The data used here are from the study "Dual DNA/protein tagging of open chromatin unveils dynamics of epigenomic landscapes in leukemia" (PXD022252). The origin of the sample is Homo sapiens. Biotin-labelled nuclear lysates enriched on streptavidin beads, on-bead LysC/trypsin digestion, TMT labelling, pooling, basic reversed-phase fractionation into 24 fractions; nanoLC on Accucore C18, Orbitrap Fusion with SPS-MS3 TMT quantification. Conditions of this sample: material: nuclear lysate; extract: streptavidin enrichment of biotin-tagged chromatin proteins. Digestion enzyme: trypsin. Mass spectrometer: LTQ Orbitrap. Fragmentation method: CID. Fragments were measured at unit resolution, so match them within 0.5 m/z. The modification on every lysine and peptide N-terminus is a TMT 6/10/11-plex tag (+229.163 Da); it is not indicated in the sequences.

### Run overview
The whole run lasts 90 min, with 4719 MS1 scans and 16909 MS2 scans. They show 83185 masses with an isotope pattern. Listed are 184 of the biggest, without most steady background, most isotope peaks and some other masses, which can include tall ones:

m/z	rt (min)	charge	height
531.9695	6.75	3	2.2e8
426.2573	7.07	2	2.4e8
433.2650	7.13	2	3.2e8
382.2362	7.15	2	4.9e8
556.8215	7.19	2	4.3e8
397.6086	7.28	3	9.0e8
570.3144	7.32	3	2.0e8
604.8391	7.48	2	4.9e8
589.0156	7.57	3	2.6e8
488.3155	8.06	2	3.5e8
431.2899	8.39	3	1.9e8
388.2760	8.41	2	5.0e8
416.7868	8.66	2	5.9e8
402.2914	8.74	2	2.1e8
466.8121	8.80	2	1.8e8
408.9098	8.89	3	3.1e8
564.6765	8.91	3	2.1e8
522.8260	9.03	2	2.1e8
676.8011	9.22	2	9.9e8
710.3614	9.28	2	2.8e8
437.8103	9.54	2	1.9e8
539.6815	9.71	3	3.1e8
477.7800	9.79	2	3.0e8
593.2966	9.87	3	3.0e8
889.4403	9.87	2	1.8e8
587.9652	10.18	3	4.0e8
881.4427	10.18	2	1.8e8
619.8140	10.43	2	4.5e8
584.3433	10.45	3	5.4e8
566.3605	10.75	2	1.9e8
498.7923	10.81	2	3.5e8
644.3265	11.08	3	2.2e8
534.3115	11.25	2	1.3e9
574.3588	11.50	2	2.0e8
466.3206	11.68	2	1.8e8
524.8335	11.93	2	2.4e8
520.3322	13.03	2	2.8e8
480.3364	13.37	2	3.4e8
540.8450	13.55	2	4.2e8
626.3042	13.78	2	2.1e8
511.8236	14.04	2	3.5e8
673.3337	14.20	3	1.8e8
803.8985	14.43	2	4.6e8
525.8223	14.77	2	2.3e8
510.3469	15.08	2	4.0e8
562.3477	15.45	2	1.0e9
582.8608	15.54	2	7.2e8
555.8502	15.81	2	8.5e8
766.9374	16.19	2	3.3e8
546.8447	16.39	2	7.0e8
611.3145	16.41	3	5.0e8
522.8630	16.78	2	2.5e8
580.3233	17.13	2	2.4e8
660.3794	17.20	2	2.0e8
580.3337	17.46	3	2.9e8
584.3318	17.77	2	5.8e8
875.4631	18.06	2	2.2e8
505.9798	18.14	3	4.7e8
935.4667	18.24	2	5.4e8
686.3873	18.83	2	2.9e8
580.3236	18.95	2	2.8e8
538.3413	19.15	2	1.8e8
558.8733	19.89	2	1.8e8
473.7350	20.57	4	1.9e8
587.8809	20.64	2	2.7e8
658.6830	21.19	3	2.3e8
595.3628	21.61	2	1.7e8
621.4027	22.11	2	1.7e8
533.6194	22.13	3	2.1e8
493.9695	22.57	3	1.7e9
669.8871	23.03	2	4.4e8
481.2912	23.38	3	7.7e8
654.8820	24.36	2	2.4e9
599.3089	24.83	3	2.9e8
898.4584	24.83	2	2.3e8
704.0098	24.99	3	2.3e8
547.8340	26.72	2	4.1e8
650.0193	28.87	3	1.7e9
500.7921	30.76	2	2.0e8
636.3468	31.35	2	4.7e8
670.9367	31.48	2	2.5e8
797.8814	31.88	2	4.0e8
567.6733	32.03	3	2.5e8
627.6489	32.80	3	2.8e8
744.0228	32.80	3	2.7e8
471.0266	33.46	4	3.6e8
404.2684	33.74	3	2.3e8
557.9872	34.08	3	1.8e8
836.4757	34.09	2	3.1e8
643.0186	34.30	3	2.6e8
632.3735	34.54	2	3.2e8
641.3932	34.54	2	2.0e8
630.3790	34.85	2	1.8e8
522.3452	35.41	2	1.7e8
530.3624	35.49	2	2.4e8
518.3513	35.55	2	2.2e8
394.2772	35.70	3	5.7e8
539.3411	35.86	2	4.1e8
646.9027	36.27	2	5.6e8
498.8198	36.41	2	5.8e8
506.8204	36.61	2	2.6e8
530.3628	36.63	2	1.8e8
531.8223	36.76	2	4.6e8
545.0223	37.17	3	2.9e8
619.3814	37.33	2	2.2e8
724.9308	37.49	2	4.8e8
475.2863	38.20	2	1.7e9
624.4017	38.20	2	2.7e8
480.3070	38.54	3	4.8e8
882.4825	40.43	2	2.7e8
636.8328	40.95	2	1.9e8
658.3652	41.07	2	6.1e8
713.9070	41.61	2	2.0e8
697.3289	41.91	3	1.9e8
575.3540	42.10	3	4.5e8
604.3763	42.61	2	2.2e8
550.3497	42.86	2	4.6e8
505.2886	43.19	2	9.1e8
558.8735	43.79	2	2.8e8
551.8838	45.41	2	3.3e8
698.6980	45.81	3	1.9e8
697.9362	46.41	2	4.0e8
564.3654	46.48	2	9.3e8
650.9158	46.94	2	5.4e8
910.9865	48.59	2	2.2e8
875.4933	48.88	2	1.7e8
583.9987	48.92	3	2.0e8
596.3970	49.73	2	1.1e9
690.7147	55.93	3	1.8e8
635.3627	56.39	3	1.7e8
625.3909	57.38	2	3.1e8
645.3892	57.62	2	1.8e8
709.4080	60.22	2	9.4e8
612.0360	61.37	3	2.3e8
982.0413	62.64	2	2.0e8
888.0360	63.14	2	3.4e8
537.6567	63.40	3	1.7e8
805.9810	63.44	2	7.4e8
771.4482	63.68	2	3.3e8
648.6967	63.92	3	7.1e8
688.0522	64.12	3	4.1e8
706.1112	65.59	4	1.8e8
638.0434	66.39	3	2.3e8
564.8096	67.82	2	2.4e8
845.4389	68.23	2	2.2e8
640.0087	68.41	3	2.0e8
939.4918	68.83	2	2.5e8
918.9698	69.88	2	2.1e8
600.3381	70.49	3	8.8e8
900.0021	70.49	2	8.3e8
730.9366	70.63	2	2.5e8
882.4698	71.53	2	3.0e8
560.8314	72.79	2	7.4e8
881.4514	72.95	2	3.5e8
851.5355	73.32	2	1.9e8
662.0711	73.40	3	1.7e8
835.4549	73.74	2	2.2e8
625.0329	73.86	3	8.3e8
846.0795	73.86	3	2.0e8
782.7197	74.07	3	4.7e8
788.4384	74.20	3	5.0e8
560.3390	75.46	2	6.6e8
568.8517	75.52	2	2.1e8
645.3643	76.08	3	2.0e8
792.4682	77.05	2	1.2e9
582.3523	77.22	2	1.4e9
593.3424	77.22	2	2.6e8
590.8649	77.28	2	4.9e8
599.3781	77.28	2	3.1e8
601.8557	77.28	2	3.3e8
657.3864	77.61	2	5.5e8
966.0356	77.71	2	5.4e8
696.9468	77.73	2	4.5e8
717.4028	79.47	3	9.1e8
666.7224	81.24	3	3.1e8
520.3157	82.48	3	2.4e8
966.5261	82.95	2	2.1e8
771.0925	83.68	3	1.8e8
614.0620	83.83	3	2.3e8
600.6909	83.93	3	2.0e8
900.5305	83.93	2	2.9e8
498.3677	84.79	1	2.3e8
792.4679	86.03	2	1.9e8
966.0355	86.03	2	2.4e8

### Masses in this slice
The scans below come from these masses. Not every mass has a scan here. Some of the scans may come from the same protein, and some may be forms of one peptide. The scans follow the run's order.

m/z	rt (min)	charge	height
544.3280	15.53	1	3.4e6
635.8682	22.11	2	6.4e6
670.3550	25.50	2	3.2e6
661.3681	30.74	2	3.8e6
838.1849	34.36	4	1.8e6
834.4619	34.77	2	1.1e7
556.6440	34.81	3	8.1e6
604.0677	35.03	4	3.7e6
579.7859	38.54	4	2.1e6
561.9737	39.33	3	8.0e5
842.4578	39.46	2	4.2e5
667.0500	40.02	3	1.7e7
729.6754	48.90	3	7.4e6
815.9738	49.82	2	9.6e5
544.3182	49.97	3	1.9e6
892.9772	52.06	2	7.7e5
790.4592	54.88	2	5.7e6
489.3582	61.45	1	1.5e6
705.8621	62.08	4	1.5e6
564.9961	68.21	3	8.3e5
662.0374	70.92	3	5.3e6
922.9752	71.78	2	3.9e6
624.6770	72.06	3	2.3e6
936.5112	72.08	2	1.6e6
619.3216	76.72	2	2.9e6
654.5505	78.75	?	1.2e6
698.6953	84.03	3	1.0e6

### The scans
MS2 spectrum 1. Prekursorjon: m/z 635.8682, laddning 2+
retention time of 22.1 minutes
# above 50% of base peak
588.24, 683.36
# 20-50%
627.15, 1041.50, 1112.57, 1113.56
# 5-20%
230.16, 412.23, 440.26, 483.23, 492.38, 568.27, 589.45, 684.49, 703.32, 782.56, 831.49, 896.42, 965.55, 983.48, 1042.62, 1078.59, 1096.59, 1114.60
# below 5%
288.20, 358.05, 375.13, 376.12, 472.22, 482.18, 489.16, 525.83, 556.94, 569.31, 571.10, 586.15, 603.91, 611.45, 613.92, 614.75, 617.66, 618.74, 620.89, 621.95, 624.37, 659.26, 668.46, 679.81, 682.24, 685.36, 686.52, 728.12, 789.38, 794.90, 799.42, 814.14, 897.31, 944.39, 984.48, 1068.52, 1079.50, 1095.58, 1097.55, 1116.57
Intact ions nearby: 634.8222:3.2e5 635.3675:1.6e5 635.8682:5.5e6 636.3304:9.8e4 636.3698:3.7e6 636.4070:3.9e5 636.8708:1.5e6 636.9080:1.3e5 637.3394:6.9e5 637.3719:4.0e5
Top hit: PIQDVNSLR [99%]
Fragment ions: y2 (288.20), a2 (412.23), b2 (440.26), y4-NH3 (472.22), y4 (489.16), b3 (568.27), b3 isotope (569.31), y5 (588.24), parent-H2O++ (627.15), b4 (683.36), b4 isotope (684.49), y6 (703.32), b5 (782.56), y7 (831.49), b6 (896.42), b6 isotope (897.31), y8 (944.39), b7-H2O (965.55), b7 (983.48), b7 isotope (984.48), a8 (1068.52), b8-H2O (1078.59), b8 (1096.59), b8 isotope (1097.55)

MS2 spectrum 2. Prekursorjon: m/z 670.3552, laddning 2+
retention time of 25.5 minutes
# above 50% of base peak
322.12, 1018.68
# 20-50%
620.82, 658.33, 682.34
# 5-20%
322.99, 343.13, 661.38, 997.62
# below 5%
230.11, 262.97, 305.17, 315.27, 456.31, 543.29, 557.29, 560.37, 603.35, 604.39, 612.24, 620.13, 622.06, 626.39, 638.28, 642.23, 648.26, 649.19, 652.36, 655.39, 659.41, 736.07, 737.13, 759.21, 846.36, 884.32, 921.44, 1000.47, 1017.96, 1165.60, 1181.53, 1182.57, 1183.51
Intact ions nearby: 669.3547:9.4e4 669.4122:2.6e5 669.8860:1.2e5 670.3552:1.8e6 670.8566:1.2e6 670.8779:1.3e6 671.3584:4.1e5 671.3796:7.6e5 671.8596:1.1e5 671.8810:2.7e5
Top hit: IISDTSGDFR [99%]
Fragment ions: y2-NH3 (305.17), y2 (322.12), b1 (343.13), b2 (456.31), b4 (658.33), b4 isotope (659.41), parent-H2O++ (661.38), y6 (682.34), b5 (759.21), b6 (846.36), y8 (884.32), y9 (997.62), b8 (1018.68), b9 (1165.60)

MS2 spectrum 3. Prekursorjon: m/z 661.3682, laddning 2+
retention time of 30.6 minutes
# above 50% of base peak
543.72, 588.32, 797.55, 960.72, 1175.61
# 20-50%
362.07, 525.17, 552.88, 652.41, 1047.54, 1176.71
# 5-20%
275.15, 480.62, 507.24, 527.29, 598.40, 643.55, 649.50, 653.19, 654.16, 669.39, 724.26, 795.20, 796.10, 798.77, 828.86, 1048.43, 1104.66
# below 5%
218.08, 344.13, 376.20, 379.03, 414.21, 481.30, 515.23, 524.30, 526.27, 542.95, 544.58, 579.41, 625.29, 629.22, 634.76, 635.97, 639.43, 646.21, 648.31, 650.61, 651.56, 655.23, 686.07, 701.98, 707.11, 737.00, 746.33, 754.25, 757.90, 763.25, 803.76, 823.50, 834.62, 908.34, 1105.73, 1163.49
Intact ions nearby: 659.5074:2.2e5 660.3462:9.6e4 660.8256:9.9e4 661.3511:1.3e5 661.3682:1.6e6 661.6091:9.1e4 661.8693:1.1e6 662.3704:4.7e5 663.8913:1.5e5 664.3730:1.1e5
Top hit: ALIAAQYSGAQ [99%]
Fragment ions: y2 (218.08), y3 (275.15), y4-H2O (344.13), y4 (362.07), b2 (414.21), y5-H2O (507.24), y5 (525.17), y5 isotope (526.27), b3 (527.29), b4 (598.40), parent-H2O++ (652.41), y6 (653.19), y6 isotope (654.16), b5 (669.39), y7 (724.26), y8 (795.20), y8 isotope (796.10), b6 (797.55), y9 (908.34), b8 (1047.54), b8 isotope (1048.43), b9 (1104.66), b9 isotope (1105.73), b10 (1175.61), b10 isotope (1176.71)

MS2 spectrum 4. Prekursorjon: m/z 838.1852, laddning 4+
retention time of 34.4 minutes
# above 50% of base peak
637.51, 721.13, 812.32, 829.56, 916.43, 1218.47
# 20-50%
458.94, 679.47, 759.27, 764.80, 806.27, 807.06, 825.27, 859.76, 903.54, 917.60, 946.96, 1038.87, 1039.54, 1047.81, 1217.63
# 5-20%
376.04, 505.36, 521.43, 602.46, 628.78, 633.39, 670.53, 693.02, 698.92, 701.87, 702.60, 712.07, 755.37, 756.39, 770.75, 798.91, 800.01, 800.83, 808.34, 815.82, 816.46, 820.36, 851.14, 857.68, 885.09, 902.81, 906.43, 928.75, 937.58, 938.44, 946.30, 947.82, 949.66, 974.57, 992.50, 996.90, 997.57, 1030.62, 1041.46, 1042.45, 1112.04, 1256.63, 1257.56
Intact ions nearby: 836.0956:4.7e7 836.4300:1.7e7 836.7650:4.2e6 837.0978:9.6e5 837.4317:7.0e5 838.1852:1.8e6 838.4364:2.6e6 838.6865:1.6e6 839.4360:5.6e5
Top hit: IINLDNESQTTSSSNNEKPGEQEK [99%]
Fragment ions: y1 (376.04), y6++ (458.94), y2 (505.36), y12+++ (602.46), y3 (633.39), y7++ (637.51), y15+++ (698.92), y8++ (701.87), y9++ (759.27), y12++ (902.81), y6 (916.43), y13-H2O++ (937.58), y13++ (946.96), b16++ (974.57), y14++ (996.90), b7 (1041.46), b7 isotope (1042.45), y15++ (1047.81), y16++ (1112.04), b18++ (1217.63), b9 (1256.63), b9 isotope (1257.56)

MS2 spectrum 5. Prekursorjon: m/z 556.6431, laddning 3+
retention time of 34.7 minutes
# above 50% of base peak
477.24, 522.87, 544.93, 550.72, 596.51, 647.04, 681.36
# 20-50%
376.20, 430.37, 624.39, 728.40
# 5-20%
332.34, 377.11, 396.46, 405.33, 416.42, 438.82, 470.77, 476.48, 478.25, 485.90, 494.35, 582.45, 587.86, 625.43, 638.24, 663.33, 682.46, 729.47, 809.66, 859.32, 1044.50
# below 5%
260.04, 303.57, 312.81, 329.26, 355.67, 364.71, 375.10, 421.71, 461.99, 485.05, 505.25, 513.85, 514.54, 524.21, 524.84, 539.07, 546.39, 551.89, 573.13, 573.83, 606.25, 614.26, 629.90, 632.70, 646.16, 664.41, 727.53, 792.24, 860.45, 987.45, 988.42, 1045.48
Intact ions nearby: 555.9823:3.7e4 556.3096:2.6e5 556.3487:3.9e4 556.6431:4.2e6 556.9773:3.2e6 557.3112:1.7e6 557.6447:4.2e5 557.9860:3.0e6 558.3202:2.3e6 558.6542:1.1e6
Top hit: VSPTNMQGFTK [99%]
Fragment ions: y3++ (312.81), b1 (329.26), b5-H2O++ (355.67), b5++ (364.71), y1 (376.20), y1 isotope (377.11), y5++ (405.33), b6++ (430.37), y6++ (470.77), y2 (477.24), y2 isotope (478.25), b7++ (494.35), b8-H2O++ (513.85), b8++ (522.87), parent-H2O+++ (550.72), b9++ (596.51), y3-H2O (606.25), b4 (614.26), y3 (624.39), y3 isotope (625.43), b10-H2O++ or b10-NH3++ (638.24), b10++ (647.04), y4-H2O (663.33), y4 (681.36), y4 isotope (682.46), b5 (728.40), b5 isotope (729.47), b6 (859.32), b6 isotope (860.45), b7 (987.45), b7 isotope (988.42), b8 (1044.50), b8 isotope (1045.48)

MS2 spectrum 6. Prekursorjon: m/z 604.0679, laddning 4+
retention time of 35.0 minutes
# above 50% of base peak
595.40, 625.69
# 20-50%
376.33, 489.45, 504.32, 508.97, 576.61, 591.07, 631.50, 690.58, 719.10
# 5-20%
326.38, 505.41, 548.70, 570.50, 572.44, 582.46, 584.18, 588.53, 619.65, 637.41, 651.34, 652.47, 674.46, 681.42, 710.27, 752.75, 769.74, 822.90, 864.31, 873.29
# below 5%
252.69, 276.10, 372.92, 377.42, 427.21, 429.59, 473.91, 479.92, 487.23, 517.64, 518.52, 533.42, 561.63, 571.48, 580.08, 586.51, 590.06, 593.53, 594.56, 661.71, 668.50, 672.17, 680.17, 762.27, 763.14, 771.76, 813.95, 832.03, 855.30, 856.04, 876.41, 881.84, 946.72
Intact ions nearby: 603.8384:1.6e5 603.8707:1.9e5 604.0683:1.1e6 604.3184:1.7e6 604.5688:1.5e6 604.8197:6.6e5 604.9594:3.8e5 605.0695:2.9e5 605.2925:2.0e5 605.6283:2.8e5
Top hit: GVFAGTNTGPNNSNTTFQK [99%]
Fragment ions: y3++ (326.38), y1 (376.33), y1 isotope (377.42), b8++ (489.45), y2 (504.32), b9-H2O++ (508.97), b3 (533.42), y3 (651.34), y3 isotope (652.47), y10++ (690.58), y11++ (719.10), y12++ (769.74), b7 (876.41)

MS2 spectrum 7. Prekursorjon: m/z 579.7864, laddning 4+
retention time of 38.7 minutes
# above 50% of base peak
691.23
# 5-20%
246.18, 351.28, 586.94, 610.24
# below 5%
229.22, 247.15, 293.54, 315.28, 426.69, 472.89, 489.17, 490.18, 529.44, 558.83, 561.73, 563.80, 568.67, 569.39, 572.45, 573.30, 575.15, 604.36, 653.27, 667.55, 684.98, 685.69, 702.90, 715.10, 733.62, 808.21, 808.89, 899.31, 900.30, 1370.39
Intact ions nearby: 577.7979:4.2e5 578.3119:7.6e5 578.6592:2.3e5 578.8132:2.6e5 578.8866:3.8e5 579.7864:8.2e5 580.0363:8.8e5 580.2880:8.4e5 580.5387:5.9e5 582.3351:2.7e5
Top hit: unknown

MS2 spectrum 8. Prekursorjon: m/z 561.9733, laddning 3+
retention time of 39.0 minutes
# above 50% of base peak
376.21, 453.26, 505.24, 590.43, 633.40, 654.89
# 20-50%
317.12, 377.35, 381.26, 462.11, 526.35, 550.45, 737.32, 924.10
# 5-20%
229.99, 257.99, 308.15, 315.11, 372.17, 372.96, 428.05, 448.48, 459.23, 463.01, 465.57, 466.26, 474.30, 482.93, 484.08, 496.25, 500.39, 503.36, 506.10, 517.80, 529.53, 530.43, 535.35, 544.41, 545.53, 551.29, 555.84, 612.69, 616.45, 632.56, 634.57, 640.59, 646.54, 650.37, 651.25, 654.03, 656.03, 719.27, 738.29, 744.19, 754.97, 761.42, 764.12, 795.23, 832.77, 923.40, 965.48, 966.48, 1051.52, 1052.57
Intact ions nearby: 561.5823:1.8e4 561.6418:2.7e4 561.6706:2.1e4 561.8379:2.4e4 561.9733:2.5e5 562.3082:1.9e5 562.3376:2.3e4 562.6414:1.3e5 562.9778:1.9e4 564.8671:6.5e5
Top hit: SSVFSWQQEK [99%]
Fragment ions: b1 (317.12), y1 (376.21), y1 isotope (377.35), y4++ (381.26), b6-H2O++ (453.26), b6++ (462.11), y5++ (474.30), b3 (503.36), y2 (505.24), y2 isotope (506.10), y6++ (517.80), b7++ (526.35), b8++ (590.43), y3 (633.40), y3 isotope (634.57), b4 (650.37), b4 isotope (651.25), b9++ (654.89), b5-H2O (719.27), b5 (737.32), b5 isotope (738.29), y4 (761.42), b6 (923.40), b7 (1051.52), b7 isotope (1052.57)

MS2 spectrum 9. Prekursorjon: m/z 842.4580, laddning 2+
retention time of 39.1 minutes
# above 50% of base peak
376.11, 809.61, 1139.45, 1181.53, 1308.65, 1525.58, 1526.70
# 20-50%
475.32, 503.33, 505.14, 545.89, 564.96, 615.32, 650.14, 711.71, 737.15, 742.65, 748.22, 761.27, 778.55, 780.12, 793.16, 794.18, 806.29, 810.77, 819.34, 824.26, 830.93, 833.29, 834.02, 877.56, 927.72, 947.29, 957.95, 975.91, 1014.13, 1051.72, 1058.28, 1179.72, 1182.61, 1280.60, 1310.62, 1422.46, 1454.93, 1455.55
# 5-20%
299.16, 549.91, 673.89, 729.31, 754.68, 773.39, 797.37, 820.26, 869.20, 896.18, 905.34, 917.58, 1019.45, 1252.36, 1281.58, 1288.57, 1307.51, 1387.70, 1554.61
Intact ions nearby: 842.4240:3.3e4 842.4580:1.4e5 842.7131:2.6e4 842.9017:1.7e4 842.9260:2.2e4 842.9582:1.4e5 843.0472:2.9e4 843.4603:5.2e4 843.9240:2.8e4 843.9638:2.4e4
The same neutral mass as scan 8, in a different charge state and at about the same time. The peaks in common include scan 8's b3, b4, b5, y2 and y4.
Top hit: SSVFSWQQEK [99%]
Fragment ions: y1 or a2 (376.11), a3 (475.32), b3 (503.33), y2 (505.14), y3-H2O (615.32), b4 (650.14), b5 (737.15), y4 (761.27), parent-H2O++ (833.29), b6-H2O (905.34), y5 (947.29), b8 (1179.72), y7 (1181.53), y7 isotope (1182.61), y8 (1280.60), y8 isotope (1281.58), b9 (1308.65)

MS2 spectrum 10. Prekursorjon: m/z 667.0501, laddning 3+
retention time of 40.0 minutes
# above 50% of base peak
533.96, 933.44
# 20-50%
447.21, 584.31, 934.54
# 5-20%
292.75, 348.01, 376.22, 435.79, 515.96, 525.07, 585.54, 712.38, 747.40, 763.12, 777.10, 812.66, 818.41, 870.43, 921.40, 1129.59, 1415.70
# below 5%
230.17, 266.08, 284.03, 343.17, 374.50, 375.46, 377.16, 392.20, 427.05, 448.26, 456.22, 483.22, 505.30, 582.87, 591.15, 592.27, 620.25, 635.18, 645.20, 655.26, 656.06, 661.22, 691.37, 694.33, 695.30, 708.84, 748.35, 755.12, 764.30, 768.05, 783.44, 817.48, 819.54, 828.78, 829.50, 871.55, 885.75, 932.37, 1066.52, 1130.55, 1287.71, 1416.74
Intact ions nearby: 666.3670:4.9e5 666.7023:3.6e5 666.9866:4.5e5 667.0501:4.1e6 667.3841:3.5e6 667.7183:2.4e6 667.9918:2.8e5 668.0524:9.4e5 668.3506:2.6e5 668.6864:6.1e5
Top hit: LLQYADPVSAQHAK [99%]
Fragment ions: y3++ or b3++ (292.75), b1 (343.17), y1 (376.22), y1 isotope (377.16), y5++ (392.20), y6++ (435.79), y2 (447.21), y2 isotope (448.26), b2 (456.22), b7++ (515.96), y8-H2O++ or y8-NH3++ (525.07), y8++ (533.96), y3 or b3 (584.31), y4-NH3 (695.30), y4 (712.38), b4 (747.40), b12++ (777.10), y5 (783.44), b13++ (812.66), b5 (818.41), b5 isotope (819.54), y6 (870.43), y6 isotope (871.55), b6 (933.44), b6 isotope (934.54), y8 (1066.52), b8 (1129.59), b8 isotope (1130.55), b10 (1287.71)

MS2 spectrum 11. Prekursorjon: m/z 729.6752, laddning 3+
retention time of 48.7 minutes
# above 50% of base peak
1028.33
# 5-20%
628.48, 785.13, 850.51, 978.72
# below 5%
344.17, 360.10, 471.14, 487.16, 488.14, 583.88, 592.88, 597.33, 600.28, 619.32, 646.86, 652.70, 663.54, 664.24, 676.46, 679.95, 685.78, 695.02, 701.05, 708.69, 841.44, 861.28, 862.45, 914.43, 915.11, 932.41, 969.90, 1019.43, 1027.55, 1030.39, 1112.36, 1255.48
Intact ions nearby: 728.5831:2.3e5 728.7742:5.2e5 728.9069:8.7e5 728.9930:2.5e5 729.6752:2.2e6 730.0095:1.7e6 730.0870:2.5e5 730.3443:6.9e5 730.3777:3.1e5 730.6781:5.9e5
Top hit: NPGVGNGDDEAAELMQQVN [90%]
Fragment ions: b1 (344.17), b10++ (592.88), b4 (597.33), b11++ (628.48), b12++ (664.24), b14++ (785.13), b15++ (850.51), b17++ (978.72), b18++ (1028.33)

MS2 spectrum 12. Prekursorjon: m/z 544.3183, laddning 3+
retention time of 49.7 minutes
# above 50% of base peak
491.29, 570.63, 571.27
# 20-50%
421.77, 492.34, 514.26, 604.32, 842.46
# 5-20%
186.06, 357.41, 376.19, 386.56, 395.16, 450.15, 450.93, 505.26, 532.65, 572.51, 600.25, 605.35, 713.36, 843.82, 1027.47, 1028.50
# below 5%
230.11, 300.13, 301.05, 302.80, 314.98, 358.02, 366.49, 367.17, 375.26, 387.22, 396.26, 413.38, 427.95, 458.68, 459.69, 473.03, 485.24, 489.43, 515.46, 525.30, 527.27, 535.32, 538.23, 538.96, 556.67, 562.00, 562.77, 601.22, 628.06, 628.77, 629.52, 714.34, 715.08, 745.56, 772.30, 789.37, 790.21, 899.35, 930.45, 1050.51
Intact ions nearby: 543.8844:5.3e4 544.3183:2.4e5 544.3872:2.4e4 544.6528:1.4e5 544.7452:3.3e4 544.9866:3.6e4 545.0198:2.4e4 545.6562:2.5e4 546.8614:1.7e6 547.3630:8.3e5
Top hit: IQELEGQLDK [99%]
Fragment ions: b4++ (357.41), y1 (376.19), y5++ (395.16), b5++ (421.77), b6++ (450.15), y6++ (459.69), y2 (491.29), y2 isotope (492.34), b7++ (514.26), b8++ (570.63), b3 (600.25), b3 isotope (601.22), y3 (604.32), y3 isotope (605.35), b4 (713.36), y5 (789.37), y5 isotope (790.21), b5 (842.46), b6 (899.35), b7 (1027.47), b7 isotope (1028.50)

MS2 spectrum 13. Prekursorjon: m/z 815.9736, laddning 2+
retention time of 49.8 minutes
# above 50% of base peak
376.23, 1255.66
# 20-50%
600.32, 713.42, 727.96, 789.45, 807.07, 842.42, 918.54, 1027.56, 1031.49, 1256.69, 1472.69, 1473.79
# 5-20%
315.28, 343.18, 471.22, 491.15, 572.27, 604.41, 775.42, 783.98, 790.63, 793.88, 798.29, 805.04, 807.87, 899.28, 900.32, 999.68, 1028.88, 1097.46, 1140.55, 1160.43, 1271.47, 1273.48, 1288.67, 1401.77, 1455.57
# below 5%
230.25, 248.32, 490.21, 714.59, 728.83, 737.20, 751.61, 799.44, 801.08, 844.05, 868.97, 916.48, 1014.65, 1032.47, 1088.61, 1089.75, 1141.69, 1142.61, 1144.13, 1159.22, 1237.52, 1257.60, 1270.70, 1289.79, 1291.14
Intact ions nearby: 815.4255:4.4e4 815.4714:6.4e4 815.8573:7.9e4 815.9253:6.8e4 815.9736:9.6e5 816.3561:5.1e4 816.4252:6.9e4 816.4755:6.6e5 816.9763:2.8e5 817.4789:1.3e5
The same neutral mass as scan 12, at another charge and at about the same time. The peaks in common include scan 12's b3, b4, b5, b7, y1, y2, y3 and y5.
Top hit: IQELEGQLDK [99%]
Fragment ions: a1 (315.28), b1 (343.18), y1 (376.23), b2 (471.22), y2 (491.15), b3 (600.32), y3 (604.41), b4 (713.42), b4 isotope (714.59), y5 (789.45), y5 isotope (790.63), parent-H2O++ (807.07), b5 (842.42), y6 (918.54), b7 (1027.56), y7 (1031.49), y7 isotope (1032.47), b8 (1140.55), b8 isotope (1141.69), y8-H2O (1142.61), y8 (1160.43), b9 (1255.66), b9 isotope (1256.69), y9-H2O (1270.70), y9 (1288.67), y9 isotope (1289.79)

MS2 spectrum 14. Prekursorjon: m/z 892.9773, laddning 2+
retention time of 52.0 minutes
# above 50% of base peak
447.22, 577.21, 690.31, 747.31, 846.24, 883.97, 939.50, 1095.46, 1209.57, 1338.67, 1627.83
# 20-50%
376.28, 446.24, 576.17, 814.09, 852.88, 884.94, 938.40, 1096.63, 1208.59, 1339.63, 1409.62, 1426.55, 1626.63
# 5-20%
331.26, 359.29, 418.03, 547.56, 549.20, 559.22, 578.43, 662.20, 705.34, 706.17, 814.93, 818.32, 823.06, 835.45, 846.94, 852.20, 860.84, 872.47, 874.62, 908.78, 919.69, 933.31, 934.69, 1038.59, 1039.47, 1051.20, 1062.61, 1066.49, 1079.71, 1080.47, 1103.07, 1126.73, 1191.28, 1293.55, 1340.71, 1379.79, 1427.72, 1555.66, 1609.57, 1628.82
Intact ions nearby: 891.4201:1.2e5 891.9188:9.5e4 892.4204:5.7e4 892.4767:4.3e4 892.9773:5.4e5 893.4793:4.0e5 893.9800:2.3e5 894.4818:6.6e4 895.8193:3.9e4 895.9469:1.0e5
Top hit: ESMIGVSFEEAK [99%]
Fragment ions: a1 (331.26), b1 (359.29), y1 (376.28), a2 (418.03), b2 (446.24), y2 (447.22), a3 (549.20), b3-H2O or y3-NH3 (559.22), y3 (576.17), b3 (577.21), a4 (662.20), b4 (690.31), y4 (705.34), b5 (747.31), y5-NH3 (835.45), b6 (846.24), y5 (852.20), parent-H2O++ (883.97), b7 (933.31), y6 (939.50), y7 (1038.59), y7 isotope (1039.47), b8-H2O (1062.61), y8 (1095.46), y8 isotope (1096.63), y9 (1208.59), b9 (1209.57), b10 (1338.67), y10 (1339.63), y10 isotope (1340.71), b11 (1409.62), y11 (1426.55), y11 isotope (1427.72)

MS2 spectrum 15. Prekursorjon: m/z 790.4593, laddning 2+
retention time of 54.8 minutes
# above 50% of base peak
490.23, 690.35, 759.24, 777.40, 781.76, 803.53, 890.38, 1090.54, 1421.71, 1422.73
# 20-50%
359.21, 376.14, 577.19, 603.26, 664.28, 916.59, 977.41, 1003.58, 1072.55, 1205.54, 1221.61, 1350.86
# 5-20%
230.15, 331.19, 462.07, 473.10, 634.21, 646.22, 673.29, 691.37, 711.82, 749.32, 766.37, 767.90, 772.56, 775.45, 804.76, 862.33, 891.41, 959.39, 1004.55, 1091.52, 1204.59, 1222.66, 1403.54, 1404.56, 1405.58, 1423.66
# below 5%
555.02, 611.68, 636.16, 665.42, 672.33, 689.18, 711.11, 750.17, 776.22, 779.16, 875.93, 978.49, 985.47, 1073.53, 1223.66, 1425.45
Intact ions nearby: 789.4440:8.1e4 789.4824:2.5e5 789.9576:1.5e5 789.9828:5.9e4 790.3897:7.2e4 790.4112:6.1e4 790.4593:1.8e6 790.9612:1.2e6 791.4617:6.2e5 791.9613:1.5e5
Top hit: EMSSIISLNK [99%]
Fragment ions: a1 (331.19), b1 (359.21), y1 (376.14), a2 (462.07), y2 or b2 (490.23), b3 (577.19), y3 (603.26), a4 (636.16), b4-H2O (646.22), b4 (664.28), b4 isotope (665.42), y4-H2O (672.33), y4-NH3 (673.29), y4 (690.35), y4 isotope (691.37), a5 (749.32), b5-H2O (759.24), b5 (777.40), parent-H2O++ (781.76), y5 (803.53), a6 (862.33), b6 (890.38), b6 isotope (891.41), y6 (916.59), b7-H2O (959.39), b7 (977.41), b7 isotope (978.49), y7-H2O (985.47), y7 (1003.58), y7 isotope (1004.55), b8-H2O (1072.55), y8 or b8 (1090.54), b9 (1204.59), y9 (1221.61), y9 isotope (1222.66)

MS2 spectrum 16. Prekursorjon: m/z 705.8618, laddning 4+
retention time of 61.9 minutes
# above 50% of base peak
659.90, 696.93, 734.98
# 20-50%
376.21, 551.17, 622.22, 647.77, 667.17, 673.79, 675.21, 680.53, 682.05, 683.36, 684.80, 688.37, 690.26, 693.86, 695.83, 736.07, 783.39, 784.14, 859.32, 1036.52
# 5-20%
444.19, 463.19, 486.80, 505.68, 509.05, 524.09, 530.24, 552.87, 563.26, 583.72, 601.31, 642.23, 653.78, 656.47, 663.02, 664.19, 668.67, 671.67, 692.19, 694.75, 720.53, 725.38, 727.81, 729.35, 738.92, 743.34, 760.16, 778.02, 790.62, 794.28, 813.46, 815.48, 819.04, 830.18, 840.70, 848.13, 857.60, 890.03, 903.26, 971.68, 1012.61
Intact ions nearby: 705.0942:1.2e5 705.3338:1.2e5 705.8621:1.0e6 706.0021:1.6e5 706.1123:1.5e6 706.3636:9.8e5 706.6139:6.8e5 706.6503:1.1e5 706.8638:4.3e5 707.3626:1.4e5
Top hit: none found

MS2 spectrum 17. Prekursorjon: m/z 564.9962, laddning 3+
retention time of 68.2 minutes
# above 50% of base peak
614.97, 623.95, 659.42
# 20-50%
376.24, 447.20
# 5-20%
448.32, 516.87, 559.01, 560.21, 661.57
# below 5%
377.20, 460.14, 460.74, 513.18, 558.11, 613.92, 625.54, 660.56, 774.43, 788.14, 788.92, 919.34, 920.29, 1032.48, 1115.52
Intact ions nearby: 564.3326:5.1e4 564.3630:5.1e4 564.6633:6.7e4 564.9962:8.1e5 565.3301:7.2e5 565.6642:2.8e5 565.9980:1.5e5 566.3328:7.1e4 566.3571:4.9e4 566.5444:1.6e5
Top hit: DPAFQMITIAK [99%]
Fragment ions: y1 (376.24), y1 isotope (377.20), y2 (447.20), y2 isotope (448.32), b6++ (460.14), b3 (513.18), b7++ (516.87), b8-H2O++ (558.11), parent-H2O+++ (559.01), b9-H2O++ (614.97), b9++ (623.95), b10++ (659.42), y4 (661.57), y5 (774.43), b6 (919.34), b6 isotope (920.29), b7 (1032.48)

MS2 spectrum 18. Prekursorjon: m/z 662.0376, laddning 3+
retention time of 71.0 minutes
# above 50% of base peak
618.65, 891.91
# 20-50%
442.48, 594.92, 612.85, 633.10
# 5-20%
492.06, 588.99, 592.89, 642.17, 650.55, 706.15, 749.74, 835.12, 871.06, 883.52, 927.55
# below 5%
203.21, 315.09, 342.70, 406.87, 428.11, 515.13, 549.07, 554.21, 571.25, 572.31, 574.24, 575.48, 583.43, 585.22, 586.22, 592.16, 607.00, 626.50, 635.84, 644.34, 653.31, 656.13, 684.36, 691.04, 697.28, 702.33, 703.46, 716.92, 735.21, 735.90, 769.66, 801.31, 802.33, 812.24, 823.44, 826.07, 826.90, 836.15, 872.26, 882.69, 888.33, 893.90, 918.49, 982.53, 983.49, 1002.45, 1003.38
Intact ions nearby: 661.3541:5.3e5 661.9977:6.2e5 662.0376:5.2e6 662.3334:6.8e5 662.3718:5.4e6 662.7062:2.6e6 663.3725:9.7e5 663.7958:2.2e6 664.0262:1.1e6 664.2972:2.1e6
Top hit: AQAALQAVNSVQSGNLAL [90%]
Fragment ions: y2 (203.21), b7++ (442.48), b8++ (492.06), b9++ (549.07), b4 (571.25), b4 isotope (572.31), y6 (574.24), b10-H2O++ (583.43), b11-H2O++ (633.10), b11++ (642.17), y7 (702.33), b12++ (706.15), b13++ (749.74), y8 (801.31), y8 isotope (802.33), b6 (812.24), b15++ (835.12), b7 (883.52), y9 (888.33), b16++ (891.91), b8 (982.53), b8 isotope (983.49), y10 (1002.45), y10 isotope (1003.38)

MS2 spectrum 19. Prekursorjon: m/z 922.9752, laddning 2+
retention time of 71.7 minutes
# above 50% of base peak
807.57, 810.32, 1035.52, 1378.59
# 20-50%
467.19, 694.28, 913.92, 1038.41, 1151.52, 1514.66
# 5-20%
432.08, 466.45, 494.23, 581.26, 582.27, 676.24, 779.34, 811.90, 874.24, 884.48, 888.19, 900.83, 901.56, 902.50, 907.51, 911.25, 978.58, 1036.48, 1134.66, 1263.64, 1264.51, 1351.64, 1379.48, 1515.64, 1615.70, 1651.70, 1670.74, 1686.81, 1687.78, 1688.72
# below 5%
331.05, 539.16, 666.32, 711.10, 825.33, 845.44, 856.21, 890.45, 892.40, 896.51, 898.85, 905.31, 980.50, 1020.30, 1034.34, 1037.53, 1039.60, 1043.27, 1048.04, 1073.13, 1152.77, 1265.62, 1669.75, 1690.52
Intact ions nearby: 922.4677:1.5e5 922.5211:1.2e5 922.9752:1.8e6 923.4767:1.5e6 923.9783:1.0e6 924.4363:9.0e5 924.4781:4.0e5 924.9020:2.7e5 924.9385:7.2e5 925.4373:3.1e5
Top hit: TYSLLLDVEDYER [99%]
Fragment ions: b1 (331.05), y3 (467.19), b2 (494.23), b3 (581.26), a4 (666.32), b4 (694.28), y5 (711.10), b5 (807.57), y6 (810.32), parent-H2O++ (913.92), b7 (1035.52), b7 isotope (1036.48), y8 (1038.41), y8 isotope (1039.60), b8 (1134.66), y9 (1151.52), b9 (1263.64), y10 (1264.51), y10 isotope (1265.62), y11 (1351.64), b10 (1378.59), b10 isotope (1379.48), y12 (1514.66), y12 isotope (1515.64), b12 (1670.74)

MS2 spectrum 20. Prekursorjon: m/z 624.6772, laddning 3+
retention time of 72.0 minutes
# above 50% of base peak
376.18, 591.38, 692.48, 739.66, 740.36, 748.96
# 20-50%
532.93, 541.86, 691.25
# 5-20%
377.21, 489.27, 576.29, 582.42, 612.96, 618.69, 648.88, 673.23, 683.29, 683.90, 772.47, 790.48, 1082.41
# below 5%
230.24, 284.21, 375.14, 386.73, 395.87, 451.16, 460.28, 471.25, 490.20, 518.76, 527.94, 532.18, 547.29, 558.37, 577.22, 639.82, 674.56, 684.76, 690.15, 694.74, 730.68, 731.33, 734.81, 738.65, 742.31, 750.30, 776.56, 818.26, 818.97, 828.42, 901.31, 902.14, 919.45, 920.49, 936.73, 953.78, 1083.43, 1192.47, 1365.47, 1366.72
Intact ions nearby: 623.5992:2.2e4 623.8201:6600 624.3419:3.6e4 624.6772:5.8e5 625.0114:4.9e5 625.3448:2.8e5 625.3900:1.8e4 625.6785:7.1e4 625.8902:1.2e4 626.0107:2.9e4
Top hit: MSELQTYVDSLK [99%]
Fragment ions: y1 (376.18), y1 isotope (377.21), b6-H2O++ (451.16), b6++ (460.28), y2 (489.27), y2 isotope (490.20), y7-H2O++ (518.76), y7++ (527.94), b7-H2O++ (532.93), b7++ (541.86), y3 (576.29), b8-H2O++ (582.42), b8++ (591.38), parent-H2O+++ (618.69), y4-H2O or b4-NH3 (673.23), b10-H2O++ (683.29), b4 (690.15), y4 (691.25), b10++ (692.48), b11-H2O++ (739.66), b11++ (748.96), y5-H2O (772.47), y5 (790.48), b5 (818.26), b6 (919.45), b6 isotope (920.49), b7 (1082.41), b7 isotope (1083.43), b10-H2O (1365.47)

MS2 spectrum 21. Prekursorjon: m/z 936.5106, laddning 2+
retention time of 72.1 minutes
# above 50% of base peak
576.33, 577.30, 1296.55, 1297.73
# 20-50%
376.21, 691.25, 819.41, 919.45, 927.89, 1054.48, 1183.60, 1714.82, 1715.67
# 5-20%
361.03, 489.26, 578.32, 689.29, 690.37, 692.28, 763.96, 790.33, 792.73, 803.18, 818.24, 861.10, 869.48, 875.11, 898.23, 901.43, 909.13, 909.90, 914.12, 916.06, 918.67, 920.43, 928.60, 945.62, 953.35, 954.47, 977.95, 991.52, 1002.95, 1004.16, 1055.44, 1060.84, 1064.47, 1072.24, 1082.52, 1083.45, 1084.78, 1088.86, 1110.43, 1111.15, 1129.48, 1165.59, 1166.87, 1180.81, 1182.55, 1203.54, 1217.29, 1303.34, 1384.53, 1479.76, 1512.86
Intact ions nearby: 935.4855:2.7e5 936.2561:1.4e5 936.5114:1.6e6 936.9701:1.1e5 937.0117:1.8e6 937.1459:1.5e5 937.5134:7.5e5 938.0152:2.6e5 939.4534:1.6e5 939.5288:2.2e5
Same neutral mass as scan 20, at another charge and at about the same time. Shared peaks include scan 20's b4, b5, b6, b7, y1, y2, y3 and y4.
Top hit: MSELQTYVDSLK [99%]
Fragment ions: b1 (361.03), y1 (376.21), y2 (489.26), y3 (576.33), b3 (577.30), b3 isotope (578.32), b4 (690.37), y4 (691.25), y4 isotope (692.28), a5 or y5 (790.33), b5 (818.24), b6-H2O (901.43), b6 (919.45), b6 isotope (920.43), parent-H2O++ (927.89), y6 (953.35), y7 (1054.48), y7 isotope (1055.44), b7-H2O (1064.47), b7 (1082.52), b7 isotope (1083.45), y8-NH3 (1165.59), y8 (1182.55), b9 (1296.55), b11-NH3 (1479.76)

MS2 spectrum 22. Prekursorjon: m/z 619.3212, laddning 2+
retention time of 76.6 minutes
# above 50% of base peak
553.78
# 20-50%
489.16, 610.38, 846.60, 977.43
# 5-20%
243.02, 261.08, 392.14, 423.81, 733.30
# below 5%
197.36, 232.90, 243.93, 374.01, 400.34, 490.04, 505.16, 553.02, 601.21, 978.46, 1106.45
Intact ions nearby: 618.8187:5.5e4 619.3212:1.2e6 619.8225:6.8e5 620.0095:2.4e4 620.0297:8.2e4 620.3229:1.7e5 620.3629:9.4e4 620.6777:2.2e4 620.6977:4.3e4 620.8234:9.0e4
Top hit: AVSDMIMEL [99%]
Fragment ions: y2-H2O (243.02), y2 (261.08), y3-H2O (374.01), y3 (392.14), y4 (505.16), parent-H2O++ (610.38), b6 (846.60), b7 (977.43), b7 isotope (978.46), b8 (1106.45)

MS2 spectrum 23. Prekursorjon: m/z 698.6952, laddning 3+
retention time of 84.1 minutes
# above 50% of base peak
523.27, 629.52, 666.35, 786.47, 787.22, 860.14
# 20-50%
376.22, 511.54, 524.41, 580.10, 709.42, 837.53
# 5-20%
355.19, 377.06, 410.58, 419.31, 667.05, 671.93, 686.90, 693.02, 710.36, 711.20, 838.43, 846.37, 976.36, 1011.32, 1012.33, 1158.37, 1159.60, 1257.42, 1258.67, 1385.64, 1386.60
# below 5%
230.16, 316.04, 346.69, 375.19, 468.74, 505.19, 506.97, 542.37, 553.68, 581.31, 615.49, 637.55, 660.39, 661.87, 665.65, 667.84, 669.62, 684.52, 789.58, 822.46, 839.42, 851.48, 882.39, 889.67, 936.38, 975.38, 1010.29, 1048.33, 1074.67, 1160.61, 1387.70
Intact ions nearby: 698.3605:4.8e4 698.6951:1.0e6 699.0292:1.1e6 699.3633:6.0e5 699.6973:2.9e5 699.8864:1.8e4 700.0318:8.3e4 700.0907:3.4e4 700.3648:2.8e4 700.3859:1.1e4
Top hit: FQDN[+0.9840]FEFVQWFK [90%]
Fragment ions: y3++ (355.19), y1 (376.22), y4++ (419.31), y5++ (468.74), b2 (505.19), y2 (523.27), y2 isotope (524.41), y6++ (542.37), b7++ (580.10), b8++ (629.52), y3 (709.42), y3 isotope (710.36), b10++ (786.47), y4 (837.53), y4 isotope (838.43), b11++ (860.14), b5 (882.39), y5 (936.38), b6 (1011.32), b7 (1158.37), b8 (1257.42), b9 (1385.64), b9 isotope (1386.60)

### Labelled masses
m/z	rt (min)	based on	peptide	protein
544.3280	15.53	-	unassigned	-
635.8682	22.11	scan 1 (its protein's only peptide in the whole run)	PIQDVNSLR	KDM3A (rests on one peptide)
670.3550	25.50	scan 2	IISDTSGDFR	ANXA2 (or a close relative)
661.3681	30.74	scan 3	ALIAAQYSGAQ	EEF1G
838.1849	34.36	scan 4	IINLDNESQTTSSSNNEKPGEQEK	WDR48
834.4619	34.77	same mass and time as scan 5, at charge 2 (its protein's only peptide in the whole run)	VSPTNMQGFTK	HDAC3 (rests on one peptide)
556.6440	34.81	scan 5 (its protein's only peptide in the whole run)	VSPTNMQGFTK	HDAC3 (rests on one peptide)
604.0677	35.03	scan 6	GVFAGTNTGPNNSNTTFQK	BCLAF1
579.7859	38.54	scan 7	unassigned	-
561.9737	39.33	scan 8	SSVFSWQQEK	CENPF
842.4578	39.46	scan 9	SSVFSWQQEK	CENPF
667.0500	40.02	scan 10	LLQYADPVSAQHAK	PTBP1
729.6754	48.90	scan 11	NPGVGNGDDEAAELMQQVN	MAPRE1
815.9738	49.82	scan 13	IQELEGQLDK	CENPF
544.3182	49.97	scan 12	IQELEGQLDK	CENPF
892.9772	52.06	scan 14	ESMIGVSFEEAK	STXBP4
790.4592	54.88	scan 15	EMSSIISLNK	CENPF
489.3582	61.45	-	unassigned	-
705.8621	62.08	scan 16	unassigned	-
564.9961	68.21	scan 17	DPAFQMITIAK	STXBP4
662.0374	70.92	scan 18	AQAALQAVNSVQSGNLAL	PTBP1
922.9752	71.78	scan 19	TYSLLLDVEDYER	PATL1
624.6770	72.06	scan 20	MSELQTYVDSLK	CENPF
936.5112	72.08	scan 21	MSELQTYVDSLK	CENPF
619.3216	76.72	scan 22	AVSDMIMEL	SMC3
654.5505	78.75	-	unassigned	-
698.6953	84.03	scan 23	FQDN[+0.9840]FEFVQWFK	MAPRE1

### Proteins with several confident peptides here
- Scans 8, 9, 12, 13, 15, 20 and 21: 4 peptides of Centromere protein F (CENPF, P49454). These scans cover residues 20-29, 214-223, 957-966 and 1432-1443 of its 3114 residues.
- Scans 10 and 18: 2 peptides of Polypyrimidine tract-binding protein 1 (PTBP1, P26599). These scans cover residues 147-164 and 225-238 of its 557 residues.
- Scans 11 and 23: 2 peptides of Microtubule-associated protein RP/EB family member 1 (MAPRE1, Q15691). These scans cover residues 101-112 and 183-201 of its 268 residues.
- Scans 14 and 17: 2 peptides of Syntaxin-binding protein 4 (STXBP4, Q6ZWJ1). These scans cover residues 17-27 and 76-87 of its 553 residues.